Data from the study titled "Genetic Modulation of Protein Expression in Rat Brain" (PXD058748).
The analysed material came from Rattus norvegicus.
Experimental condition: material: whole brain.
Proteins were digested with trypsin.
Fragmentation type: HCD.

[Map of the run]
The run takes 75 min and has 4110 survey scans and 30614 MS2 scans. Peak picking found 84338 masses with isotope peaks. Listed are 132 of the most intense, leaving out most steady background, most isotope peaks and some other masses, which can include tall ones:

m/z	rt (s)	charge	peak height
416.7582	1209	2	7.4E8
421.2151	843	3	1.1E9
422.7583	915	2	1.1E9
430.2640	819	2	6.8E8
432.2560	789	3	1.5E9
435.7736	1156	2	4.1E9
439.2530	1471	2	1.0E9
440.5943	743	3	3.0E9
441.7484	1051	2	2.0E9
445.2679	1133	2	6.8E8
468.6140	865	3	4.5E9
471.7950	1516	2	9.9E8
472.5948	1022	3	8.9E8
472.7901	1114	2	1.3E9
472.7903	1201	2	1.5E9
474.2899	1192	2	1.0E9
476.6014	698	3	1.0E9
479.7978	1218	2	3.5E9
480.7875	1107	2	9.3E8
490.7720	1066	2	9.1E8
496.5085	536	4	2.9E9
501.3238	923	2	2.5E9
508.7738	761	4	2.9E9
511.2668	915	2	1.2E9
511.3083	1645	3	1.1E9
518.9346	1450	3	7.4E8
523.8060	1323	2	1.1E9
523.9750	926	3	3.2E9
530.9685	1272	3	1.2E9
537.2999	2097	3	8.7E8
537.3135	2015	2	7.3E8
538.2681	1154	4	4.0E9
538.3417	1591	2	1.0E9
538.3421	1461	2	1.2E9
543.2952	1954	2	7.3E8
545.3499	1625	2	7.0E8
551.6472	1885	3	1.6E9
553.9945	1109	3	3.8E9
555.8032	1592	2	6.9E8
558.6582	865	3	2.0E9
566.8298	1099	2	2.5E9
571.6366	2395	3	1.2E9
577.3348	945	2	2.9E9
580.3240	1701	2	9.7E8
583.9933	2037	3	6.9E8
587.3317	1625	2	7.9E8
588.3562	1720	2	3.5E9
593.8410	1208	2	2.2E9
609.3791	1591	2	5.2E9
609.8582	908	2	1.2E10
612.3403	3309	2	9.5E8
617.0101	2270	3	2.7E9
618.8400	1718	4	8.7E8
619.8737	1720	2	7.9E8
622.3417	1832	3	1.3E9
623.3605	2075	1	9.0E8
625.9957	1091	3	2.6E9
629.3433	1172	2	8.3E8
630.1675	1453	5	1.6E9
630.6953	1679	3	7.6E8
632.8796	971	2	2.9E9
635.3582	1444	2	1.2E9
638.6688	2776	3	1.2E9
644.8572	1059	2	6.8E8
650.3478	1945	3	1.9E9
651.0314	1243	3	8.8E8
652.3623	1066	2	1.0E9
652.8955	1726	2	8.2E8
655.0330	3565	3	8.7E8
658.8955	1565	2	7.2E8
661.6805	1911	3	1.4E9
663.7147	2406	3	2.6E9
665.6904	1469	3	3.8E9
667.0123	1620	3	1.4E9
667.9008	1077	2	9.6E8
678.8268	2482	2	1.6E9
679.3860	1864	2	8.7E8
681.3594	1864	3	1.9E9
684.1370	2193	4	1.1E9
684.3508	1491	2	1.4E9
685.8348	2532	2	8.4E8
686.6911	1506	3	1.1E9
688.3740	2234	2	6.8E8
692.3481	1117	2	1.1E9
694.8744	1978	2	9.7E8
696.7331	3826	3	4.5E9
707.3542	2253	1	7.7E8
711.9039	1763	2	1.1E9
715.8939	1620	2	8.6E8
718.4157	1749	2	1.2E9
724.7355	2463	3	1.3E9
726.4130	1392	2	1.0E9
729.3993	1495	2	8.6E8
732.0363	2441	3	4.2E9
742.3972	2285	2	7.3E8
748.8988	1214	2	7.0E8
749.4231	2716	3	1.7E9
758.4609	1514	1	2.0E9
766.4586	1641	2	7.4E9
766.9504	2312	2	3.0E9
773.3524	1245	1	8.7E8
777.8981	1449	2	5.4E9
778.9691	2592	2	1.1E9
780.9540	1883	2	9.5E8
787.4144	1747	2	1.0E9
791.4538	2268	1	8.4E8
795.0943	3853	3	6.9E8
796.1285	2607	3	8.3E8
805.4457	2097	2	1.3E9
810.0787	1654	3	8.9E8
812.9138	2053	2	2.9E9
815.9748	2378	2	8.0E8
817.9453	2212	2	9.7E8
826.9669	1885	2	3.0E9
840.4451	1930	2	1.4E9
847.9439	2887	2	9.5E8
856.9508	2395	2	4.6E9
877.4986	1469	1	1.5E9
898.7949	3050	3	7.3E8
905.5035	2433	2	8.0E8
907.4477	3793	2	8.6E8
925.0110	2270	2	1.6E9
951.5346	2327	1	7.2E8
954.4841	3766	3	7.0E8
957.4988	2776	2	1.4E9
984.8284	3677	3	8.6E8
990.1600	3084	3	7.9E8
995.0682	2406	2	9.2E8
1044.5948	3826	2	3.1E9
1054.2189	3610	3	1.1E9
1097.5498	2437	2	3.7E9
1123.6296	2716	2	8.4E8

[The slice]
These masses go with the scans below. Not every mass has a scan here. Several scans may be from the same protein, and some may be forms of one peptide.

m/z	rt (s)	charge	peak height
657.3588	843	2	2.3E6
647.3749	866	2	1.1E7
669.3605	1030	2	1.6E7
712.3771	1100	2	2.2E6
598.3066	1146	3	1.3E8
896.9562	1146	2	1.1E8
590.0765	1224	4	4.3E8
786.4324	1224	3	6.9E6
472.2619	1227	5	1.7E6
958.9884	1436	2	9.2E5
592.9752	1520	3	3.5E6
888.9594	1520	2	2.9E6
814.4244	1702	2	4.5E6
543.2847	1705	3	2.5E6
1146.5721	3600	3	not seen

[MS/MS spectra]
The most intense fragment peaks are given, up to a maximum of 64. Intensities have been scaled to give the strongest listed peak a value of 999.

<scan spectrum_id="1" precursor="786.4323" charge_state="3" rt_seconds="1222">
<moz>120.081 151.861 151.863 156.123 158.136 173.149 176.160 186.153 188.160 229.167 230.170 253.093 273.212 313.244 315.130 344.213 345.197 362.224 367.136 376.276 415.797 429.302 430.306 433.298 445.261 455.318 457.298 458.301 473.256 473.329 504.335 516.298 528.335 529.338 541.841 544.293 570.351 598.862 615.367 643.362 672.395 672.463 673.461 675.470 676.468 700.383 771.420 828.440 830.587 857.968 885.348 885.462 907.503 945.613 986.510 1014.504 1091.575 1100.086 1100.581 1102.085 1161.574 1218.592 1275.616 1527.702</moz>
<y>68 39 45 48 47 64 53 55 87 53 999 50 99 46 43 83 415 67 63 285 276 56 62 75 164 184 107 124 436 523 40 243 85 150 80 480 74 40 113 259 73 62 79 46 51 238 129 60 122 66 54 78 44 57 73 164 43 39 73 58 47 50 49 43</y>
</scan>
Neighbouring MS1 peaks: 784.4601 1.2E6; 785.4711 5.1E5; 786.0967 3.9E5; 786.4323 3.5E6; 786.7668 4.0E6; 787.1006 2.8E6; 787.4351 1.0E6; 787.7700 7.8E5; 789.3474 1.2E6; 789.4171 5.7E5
Peak assignments: y1 (376.276) | y2 (473.329) | y3 (830.587) | y3++ (415.797) | y4 (945.613) | y5++ (541.841) | y6++ (570.351) | y7++ (598.862) | y8++ (672.395) | y13++ (857.968) | y14++ (907.503) | b1 (345.197) | b2 (473.256) | b3 (544.293) | b4 (643.362) | b5 (700.383) | b6 (771.420) | b7 (828.440) | b8 (885.462) | b9 (1014.504) | b10 (1161.574) | b11 (1218.592) | b12 (1275.616) | b14 (1527.702) | y2-H2O (455.318) | a2 (445.261) | a3 (516.298) | a4 (615.367) | a9 (986.510) | internal-HD (253.093) | internal-AGGE (315.130) | internal-GGHD (367.136) | Imm-F (120.081) | cleaved tag (230.170)
Candidate: [TMT6plex]-DQAVGAGGEFGGHDK[TMT6plex]PK[TMT6plex]
Confidence: very high, 99%
From: Vesicular inhibitory amino acid transporter (Slc32a1, O35458)

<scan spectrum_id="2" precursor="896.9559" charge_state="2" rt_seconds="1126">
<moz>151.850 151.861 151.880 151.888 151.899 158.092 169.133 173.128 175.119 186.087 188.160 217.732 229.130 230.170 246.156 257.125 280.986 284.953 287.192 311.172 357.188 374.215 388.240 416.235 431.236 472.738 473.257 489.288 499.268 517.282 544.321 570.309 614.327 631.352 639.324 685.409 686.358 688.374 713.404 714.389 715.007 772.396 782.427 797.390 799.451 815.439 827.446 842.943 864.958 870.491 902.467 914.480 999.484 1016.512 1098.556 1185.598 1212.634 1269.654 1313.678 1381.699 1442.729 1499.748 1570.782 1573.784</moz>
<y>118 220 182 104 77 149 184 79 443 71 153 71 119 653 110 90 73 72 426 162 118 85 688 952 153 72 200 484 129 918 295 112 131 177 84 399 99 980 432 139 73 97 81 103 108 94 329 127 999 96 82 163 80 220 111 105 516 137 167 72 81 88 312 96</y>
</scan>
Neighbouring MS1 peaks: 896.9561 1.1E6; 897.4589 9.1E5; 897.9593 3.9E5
Peak assignments: y1 (175.119) | y2 (246.156) | y3 (374.215) | y4 (431.236) | y5 (544.321) | y6 (631.352) | b1 (287.192) | b2 (416.235) | b3 (517.282) | b5 (713.404) | b6 (827.446) | b7 (914.480) | y1-NH3 (158.092) | y2-NH3 (229.130) | y3-NH3 (357.188) | y7-CH4SO (714.389) | y8-CH4SO (815.439) | y9-CH4SO (902.467) | y10-CH4SO (1016.512) | y12-CH4SO (1212.634) | y13-CH4SO (1313.678) | y14-CH4SO (1442.729) | b3-H2O (499.268) | b9-CH4SO (1098.556) | b10-CH4SO (1185.598) | a2 (388.240) | a3 (489.288) | a5 (685.409) | a6 (799.451) | prec-CH4SO++ (864.958) | internal-GQ (186.087) | internal-GQA (257.125) | internal-PVN (311.172) | cleaved tag (230.170)
Candidate: [TMT6plex]-GETPVNSTM[Oxidation]SIGQAR
Confidence: very high, 99%
From: Guanine nucleotide-binding protein subunit gamma (Gng3, A6HZV1)

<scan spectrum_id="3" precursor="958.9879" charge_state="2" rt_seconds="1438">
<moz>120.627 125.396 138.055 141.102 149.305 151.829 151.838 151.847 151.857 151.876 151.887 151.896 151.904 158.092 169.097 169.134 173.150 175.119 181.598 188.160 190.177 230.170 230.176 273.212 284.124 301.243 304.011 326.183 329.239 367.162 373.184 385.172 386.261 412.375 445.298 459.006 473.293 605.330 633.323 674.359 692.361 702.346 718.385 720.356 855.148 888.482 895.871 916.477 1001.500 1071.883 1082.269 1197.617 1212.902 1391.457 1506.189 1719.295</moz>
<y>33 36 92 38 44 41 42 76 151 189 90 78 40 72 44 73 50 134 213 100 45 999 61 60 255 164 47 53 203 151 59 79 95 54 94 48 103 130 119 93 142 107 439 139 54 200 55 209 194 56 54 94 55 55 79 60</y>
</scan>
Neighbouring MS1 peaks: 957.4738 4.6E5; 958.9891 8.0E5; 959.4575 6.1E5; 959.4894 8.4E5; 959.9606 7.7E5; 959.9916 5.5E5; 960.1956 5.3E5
Peak assignments: y1 (175.119) | y7 (718.385) | y10 (1001.500) | y12 (1197.617) | b1 (329.239) | b2 (386.261) | b3 (473.293) | b4 (633.323) | b5 (720.356) | b7 (916.477) | y1-NH3 (158.092) | y4-NH3 (373.184) | b5-H2O (702.346) | a1 (301.243) | a3 (445.298) | a4 (605.330) | a5 (692.361) | a7 (888.482) | internal-PAD (284.124) | internal-PADT (385.172) | cleaved tag (230.170)
Candidate: [TMT6plex]-VGSC[Carbamidomethyl]SPVPADTVQTGGR
Confidence: very high, 99%
From: non-specific serine/threonine protein kinase (Ulk2, A0A8I6ALB0)

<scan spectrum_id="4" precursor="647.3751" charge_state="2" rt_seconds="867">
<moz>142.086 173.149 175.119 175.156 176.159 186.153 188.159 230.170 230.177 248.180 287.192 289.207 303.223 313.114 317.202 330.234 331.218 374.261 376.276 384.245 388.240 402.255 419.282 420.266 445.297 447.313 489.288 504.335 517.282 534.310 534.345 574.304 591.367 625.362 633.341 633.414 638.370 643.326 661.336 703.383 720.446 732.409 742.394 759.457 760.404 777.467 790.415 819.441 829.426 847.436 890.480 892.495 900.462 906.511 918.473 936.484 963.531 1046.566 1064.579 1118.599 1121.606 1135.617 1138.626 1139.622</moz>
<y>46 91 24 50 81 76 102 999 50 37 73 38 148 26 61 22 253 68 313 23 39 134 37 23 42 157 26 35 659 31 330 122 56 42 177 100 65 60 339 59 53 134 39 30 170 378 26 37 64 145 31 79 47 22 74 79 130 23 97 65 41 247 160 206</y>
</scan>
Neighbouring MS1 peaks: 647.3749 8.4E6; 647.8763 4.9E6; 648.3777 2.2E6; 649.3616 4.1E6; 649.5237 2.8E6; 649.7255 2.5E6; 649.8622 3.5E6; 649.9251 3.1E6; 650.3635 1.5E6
Peak assignments: y1 (376.276) | y2 (447.313) | y3 (534.345) | y4 (633.414) | y5 (720.446) | y6 (777.467) | y7 (892.495) | y8 (963.531) | b1 (331.218) | b2 (402.255) | b3 (517.282) | b4 (574.304) | b5 (661.336) | b6 (760.404) | b7 (847.436) | b8 (918.473) | y6-H2O (759.457) | b2-H2O (384.245) | b5-H2O (643.326) | b6-H2O (742.394) | b7-H2O (829.426) | b8-H2O (900.462) | a1 (303.223) | a2 (374.261) | a3 (489.288) | a5 (633.341) | a6 (732.409) | a7 (819.441) | a8 (890.480) | prec-H2O++ (638.370) | cleaved tag (230.170)
Candidate: [TMT6plex]-TADGSVSAK[TMT6plex]
Confidence: very high, 99%
From: Noelin-2 (Olfm2, Q568Y7)

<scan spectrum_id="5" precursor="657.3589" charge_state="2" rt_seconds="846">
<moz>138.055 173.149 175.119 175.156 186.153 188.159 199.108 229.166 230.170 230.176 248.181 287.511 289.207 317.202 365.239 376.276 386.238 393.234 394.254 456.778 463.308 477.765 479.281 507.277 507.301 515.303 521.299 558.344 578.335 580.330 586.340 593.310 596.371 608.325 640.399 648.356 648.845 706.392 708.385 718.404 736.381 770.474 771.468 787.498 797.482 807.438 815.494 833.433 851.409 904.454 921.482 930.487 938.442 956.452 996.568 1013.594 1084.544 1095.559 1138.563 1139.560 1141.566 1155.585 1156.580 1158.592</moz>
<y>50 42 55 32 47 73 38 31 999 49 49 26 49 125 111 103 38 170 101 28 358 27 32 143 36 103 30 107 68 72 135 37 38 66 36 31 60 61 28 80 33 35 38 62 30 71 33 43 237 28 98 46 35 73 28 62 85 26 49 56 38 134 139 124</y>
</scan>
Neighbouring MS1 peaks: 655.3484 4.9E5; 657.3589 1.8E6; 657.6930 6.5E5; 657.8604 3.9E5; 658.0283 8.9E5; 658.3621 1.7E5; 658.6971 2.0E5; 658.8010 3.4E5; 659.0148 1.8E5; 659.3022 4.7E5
Peak assignments: y1 (376.276) | y2 (463.308) | y3 (578.335) | y4 (706.392) | y5 (807.438) | y6 (921.482) | b1 (393.234) | b2 (507.277) | b3 (608.325) | b4 (736.381) | b5 (851.409) | b6 (938.442) | y6-NH3 (904.454) | a1 (365.239) | a2 (479.281) | a3 (580.330) | a4 (708.385) | prec-H2O++ (648.356) | prec-NH3++ (648.845) | cleaved tag (230.170)
Candidate: [TMT6plex]-YNTQDSK[TMT6plex]
Confidence: very high, 99%
From: E3 ubiquitin-protein ligase (Rnf157, A0A8I5ZVF8)

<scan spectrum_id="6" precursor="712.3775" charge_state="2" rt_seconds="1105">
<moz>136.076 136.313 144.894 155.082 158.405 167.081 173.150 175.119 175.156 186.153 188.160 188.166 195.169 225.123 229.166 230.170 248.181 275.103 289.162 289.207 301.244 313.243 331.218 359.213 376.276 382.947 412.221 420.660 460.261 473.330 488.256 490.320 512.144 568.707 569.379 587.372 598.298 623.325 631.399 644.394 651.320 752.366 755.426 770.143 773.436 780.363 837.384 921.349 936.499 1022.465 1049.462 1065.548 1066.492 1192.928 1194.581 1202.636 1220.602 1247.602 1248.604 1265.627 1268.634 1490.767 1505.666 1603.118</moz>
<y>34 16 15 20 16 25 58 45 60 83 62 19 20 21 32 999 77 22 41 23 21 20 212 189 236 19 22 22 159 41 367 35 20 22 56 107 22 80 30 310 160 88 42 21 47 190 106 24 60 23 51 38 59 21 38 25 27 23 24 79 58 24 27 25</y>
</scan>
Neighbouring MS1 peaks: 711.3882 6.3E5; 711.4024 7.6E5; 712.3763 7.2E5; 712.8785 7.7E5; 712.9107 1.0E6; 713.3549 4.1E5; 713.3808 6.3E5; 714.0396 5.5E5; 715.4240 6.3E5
Peak assignments: y1 (376.276) | y2 (490.320) | y3 (587.372) | y4 (644.394) | y5 (773.436) | y6 (936.499) | y7 (1065.548) | b1 (359.213) | b2 (488.256) | b3 (651.320) | b4 (780.363) | b5 (837.384) | y5-H2O (755.426) | a1 (331.218) | a2 (460.261) | a3 (623.325) | a4 (752.366) | internal-GP (155.082) | Imm-Y (136.076) | cleaved tag (230.170)
Candidate: [TMT6plex]-EEYEGPNK[TMT6plex]
Confidence: very high, 99%
From: Splicing factor proline and glutamine rich (Sfpq, A0ABZ3NND6)

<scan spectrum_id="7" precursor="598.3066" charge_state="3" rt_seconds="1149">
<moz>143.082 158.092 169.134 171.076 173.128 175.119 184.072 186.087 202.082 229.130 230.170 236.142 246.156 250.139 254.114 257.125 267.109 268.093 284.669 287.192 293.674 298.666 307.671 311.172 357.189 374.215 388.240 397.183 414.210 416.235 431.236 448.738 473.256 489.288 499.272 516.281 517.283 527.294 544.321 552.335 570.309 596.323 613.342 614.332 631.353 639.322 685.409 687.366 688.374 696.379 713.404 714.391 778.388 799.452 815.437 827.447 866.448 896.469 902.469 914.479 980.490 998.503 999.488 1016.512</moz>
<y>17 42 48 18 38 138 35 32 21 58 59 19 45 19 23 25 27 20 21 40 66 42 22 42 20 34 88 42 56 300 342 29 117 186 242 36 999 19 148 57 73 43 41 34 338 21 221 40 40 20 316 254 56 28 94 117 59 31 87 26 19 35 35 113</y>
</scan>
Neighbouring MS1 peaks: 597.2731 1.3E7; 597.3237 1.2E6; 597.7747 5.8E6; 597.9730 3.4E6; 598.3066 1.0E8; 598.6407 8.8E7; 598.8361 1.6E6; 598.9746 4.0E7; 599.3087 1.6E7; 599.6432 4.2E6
The same neutral mass as scan 2, in a different charge state and at about the same time. Recurring here: that scan's b6, b7, y1, y2, y3, y4, y5 and y6.
Peak assignments: y1 (175.119) | y2 (246.156) | y3 (374.215) | y4 (431.236) | y5 (544.321) | y6 (631.353) | y7 (778.388) | b1 (287.192) | b2 (416.235) | b3 (517.283) | b4 (614.332) | b5 (713.404) | b6 (827.447) | b7 (914.479) | y1-NH3 (158.092) | y2-NH3 (229.130) | y3-NH3 (357.189) | y4-NH3 (414.210) | y5-NH3 (527.294) | y6-H2O (613.342) | y7-CH4SO (714.391) | y8-CH4SO (815.437) | y9-CH4SO (902.469) | y10-CH4SO (1016.512) | b3-H2O (499.272) | b4-H2O (596.323) | b7-H2O (896.469) | b8-NH3 (998.503) | a2 (388.240) | a3 (489.288) | a5 (685.409) | a6 (799.452) | internal-NS-H2O (184.072) | internal-GQ (186.087) | internal-NS (202.082) | internal-GQA (257.125) | internal-PVN (311.172) | cleaved tag (230.170)
Candidate: [TMT6plex]-GETPVNSTM[Oxidation]SIGQAR
Confidence: very high, 99%
From: Guanine nucleotide-binding protein subunit gamma (Gng3, A6HZV1)

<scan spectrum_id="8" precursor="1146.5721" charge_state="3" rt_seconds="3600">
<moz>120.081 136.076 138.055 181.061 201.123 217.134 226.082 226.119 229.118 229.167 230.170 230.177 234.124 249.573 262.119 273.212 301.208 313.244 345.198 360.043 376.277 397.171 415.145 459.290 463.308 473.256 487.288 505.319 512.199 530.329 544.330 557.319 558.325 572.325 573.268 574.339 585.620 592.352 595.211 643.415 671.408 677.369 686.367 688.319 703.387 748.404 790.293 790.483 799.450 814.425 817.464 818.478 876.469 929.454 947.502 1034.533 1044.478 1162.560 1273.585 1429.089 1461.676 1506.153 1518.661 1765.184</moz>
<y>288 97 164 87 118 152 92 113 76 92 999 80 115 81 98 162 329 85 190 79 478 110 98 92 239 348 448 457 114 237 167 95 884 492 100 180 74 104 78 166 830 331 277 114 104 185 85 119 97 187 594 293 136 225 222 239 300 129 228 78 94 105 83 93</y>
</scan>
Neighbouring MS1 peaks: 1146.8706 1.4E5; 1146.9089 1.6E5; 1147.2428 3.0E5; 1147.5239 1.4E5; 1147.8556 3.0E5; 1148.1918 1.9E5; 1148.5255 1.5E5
Peak assignments: y1 (376.277) | y2 (505.319) | y4 (677.369) | y5 (748.404) | y6 (876.469) | y7 (947.502) | y8 (1034.533) | b1 (345.198) | b2 (473.256) | b3 (572.325) | b4 (686.367) | b5 (814.425) | b6 (929.454) | b7 (1044.478) | b9 (1273.585) | b11 (1461.676) | a3 (544.330) | Imm-F (120.081) | cleaved tag (230.170)
Candidate: [TMT6plex]-DQVNQDDTQTSQNFLDIVLSAQAGDEK[TMT6plex]
Confidence: very high, 99%
From: Cytochrome P450 4X1 (Cyp4x1, Q8K4D6)

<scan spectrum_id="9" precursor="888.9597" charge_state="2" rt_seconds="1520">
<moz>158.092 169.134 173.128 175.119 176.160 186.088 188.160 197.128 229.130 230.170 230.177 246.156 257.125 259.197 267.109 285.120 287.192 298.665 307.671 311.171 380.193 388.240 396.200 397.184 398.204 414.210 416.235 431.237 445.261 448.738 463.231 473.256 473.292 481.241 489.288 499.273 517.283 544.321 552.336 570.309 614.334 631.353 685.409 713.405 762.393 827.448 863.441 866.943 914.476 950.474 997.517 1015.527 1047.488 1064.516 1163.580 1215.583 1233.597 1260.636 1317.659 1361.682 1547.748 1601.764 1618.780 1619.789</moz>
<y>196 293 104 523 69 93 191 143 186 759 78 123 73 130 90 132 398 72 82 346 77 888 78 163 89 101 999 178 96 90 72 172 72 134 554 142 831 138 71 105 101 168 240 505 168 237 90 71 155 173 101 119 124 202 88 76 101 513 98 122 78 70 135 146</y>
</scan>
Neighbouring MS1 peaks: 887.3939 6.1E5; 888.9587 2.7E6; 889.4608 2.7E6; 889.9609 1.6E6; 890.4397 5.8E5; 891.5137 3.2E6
Compared with scan 2, this peptide measures about 15.99 Da lighter. Shared peaks include that scan's b5, b6, b7, y1, y2, y4, y5 and y6.
Peak assignments: y1 (175.119) | y2 (246.156) | y4 (431.237) | y5 (544.321) | y6 (631.353) | y7 (762.393) | y8 (863.441) | y9 (950.474) | y10 (1064.516) | y11 (1163.580) | y12 (1260.636) | y13 (1361.682) | b1 (287.192) | b2 (416.235) | b3 (517.283) | b4 (614.334) | b5 (713.405) | b6 (827.448) | b7 (914.476) | b8 (1015.527) | b10 (1233.597) | y1-NH3 (158.092) | y2-NH3 (229.130) | y4-NH3 (414.210) | y10-NH3 (1047.488) | b3-H2O (499.273) | b8-H2O (997.517) | b10-H2O (1215.583) | a1 (259.197) | a2 (388.240) | a3 (489.288) | a5 (685.409) | internal-PV-CO (169.134) | internal-GQ (186.088) | internal-PV (197.128) | internal-GQA (257.125) | internal-PVN (311.171) | internal-PVNS (398.204) | cleaved tag (230.170)
Candidate: [TMT6plex]-GETPVNSTMSIGQAR
Confidence: very high, 99%
From: Guanine nucleotide-binding protein subunit gamma (Gng3, A6HZV1)

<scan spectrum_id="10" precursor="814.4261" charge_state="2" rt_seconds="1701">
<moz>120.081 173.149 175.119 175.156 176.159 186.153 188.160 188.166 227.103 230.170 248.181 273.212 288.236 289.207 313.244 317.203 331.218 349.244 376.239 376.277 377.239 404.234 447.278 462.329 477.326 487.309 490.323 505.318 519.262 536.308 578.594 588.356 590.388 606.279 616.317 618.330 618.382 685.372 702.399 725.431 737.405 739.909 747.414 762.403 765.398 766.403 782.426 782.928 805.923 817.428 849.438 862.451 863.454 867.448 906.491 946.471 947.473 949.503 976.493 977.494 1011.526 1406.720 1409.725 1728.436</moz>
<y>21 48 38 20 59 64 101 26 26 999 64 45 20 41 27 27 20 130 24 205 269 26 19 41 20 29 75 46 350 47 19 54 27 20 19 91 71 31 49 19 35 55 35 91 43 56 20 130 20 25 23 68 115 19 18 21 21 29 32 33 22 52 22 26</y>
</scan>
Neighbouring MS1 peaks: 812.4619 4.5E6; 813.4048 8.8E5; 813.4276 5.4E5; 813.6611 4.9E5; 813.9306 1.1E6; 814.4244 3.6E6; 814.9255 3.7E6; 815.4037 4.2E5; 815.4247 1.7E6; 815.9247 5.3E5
Peak assignments: y1 (376.277) | y2 (505.318) | y4 (766.403) | b1 (377.239) | b2 (490.323) | b3 (618.382) | b5 (862.451) | b6 (976.493) | y2-H2O (487.309) | y3-CH4SO (588.356) | y4-CH4SO (702.399) | y5-CH4SO (817.428) | y6-CH4SO (946.471) | a1 (349.244) | a2 (462.329) | a3 (590.388) | prec-CH4SO++ (782.426) | Imm-F (120.081) | cleaved tag (230.170) | y6-CH4SO isotope (947.473) | b6 isotope (977.494)
Candidate: [TMT6plex]-FLQEDNM[Oxidation]EK[TMT6plex]
Confidence: very high, 99%
From: Cytochrome P450 4X1 (Cyp4x1, Q8K4D6)

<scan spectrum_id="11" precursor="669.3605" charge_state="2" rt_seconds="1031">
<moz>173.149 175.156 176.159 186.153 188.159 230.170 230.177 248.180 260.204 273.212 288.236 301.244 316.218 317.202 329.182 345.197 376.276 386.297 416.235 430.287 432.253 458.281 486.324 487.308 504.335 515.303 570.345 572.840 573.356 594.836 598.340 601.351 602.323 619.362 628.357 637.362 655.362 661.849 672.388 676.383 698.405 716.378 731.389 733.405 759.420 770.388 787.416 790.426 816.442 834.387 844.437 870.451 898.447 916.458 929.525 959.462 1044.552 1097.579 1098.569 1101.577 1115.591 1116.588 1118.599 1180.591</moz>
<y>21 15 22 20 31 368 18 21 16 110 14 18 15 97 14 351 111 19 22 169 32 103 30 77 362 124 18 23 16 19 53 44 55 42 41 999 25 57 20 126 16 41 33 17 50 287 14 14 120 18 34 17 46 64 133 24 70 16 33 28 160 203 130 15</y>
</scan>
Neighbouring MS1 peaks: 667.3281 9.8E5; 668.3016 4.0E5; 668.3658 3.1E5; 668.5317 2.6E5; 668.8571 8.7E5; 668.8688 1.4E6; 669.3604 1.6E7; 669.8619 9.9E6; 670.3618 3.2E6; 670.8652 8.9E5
Peak assignments: y1 (376.276) | y2 (504.335) | y3 (619.362) | y4 (676.383) | b1 (345.197) | b2 (458.281) | b3 (515.303) | b6 (834.387) | y2-H2O (486.324) | y3-H2O (601.351) | y5-CH4SO (759.420) | y6-CH4SO (816.442) | y7-CH4SO (929.525) | b4-CH4SO (598.340) | b5-CH4SO (655.362) | b6-CH4SO (770.388) | b7-CH4SO (898.447) | a1 (317.202) | a2 (430.287) | a3 (487.308) | prec-CH4SO++ (637.362) | cleaved tag (230.170)
Candidate: [TMT6plex]-DLGM[Oxidation]GDQK[TMT6plex]
Confidence: very high, 99%
From: Sodium/hydrogen exchanger (Slc9a7, A0ABK0LXD6)

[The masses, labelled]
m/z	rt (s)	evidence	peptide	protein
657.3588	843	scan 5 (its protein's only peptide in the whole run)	[TMT6plex]-YNTQDSK[TMT6plex]	Rnf157 (rests on one peptide)
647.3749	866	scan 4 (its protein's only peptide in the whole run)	[TMT6plex]-TADGSVSAK[TMT6plex]	Olfm2 (rests on one peptide)
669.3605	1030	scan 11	[TMT6plex]-DLGM[Oxidation]GDQK[TMT6plex]	Slc9a7
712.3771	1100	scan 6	[TMT6plex]-EEYEGPNK[TMT6plex]	Sfpq
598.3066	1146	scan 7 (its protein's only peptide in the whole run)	[TMT6plex]-GETPVNSTM[Oxidation]SIGQAR	Gng3 (rests on one peptide)
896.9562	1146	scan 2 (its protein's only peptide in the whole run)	[TMT6plex]-GETPVNSTM[Oxidation]SIGQAR	Gng3 (rests on one peptide)
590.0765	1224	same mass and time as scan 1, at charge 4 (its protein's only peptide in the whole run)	[TMT6plex]-DQAVGAGGEFGGHDK[TMT6plex]PK[TMT6plex]	Slc32a1 (rests on one peptide)
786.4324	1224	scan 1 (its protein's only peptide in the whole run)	[TMT6plex]-DQAVGAGGEFGGHDK[TMT6plex]PK[TMT6plex]	Slc32a1 (rests on one peptide)
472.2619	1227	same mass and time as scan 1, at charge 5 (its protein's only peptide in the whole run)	[TMT6plex]-DQAVGAGGEFGGHDK[TMT6plex]PK[TMT6plex]	Slc32a1 (rests on one peptide)
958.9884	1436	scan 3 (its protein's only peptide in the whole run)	[TMT6plex]-VGSC[Carbamidomethyl]SPVPADTVQTGGR	Ulk2 (rests on one peptide)
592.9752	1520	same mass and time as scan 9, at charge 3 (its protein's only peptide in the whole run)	[TMT6plex]-GETPVNSTMSIGQAR	Gng3 (rests on one peptide)
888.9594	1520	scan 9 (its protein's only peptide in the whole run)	[TMT6plex]-GETPVNSTMSIGQAR	Gng3 (rests on one peptide)
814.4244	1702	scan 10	[TMT6plex]-FLQEDNM[Oxidation]EK[TMT6plex]	Cyp4x1
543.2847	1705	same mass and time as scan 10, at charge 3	[TMT6plex]-FLQEDNM[Oxidation]EK[TMT6plex]	Cyp4x1
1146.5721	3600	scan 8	[TMT6plex]-DQVNQDDTQTSQNFLDIVLSAQAGDEK[TMT6plex]	Cyp4x1

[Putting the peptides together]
- Scans 8 and 10: 2 peptides of Cytochrome P450 4X1 (Cyp4x1, Q8K4D6). These scans cover residues 60-68 and 271-297 of its 507 residues.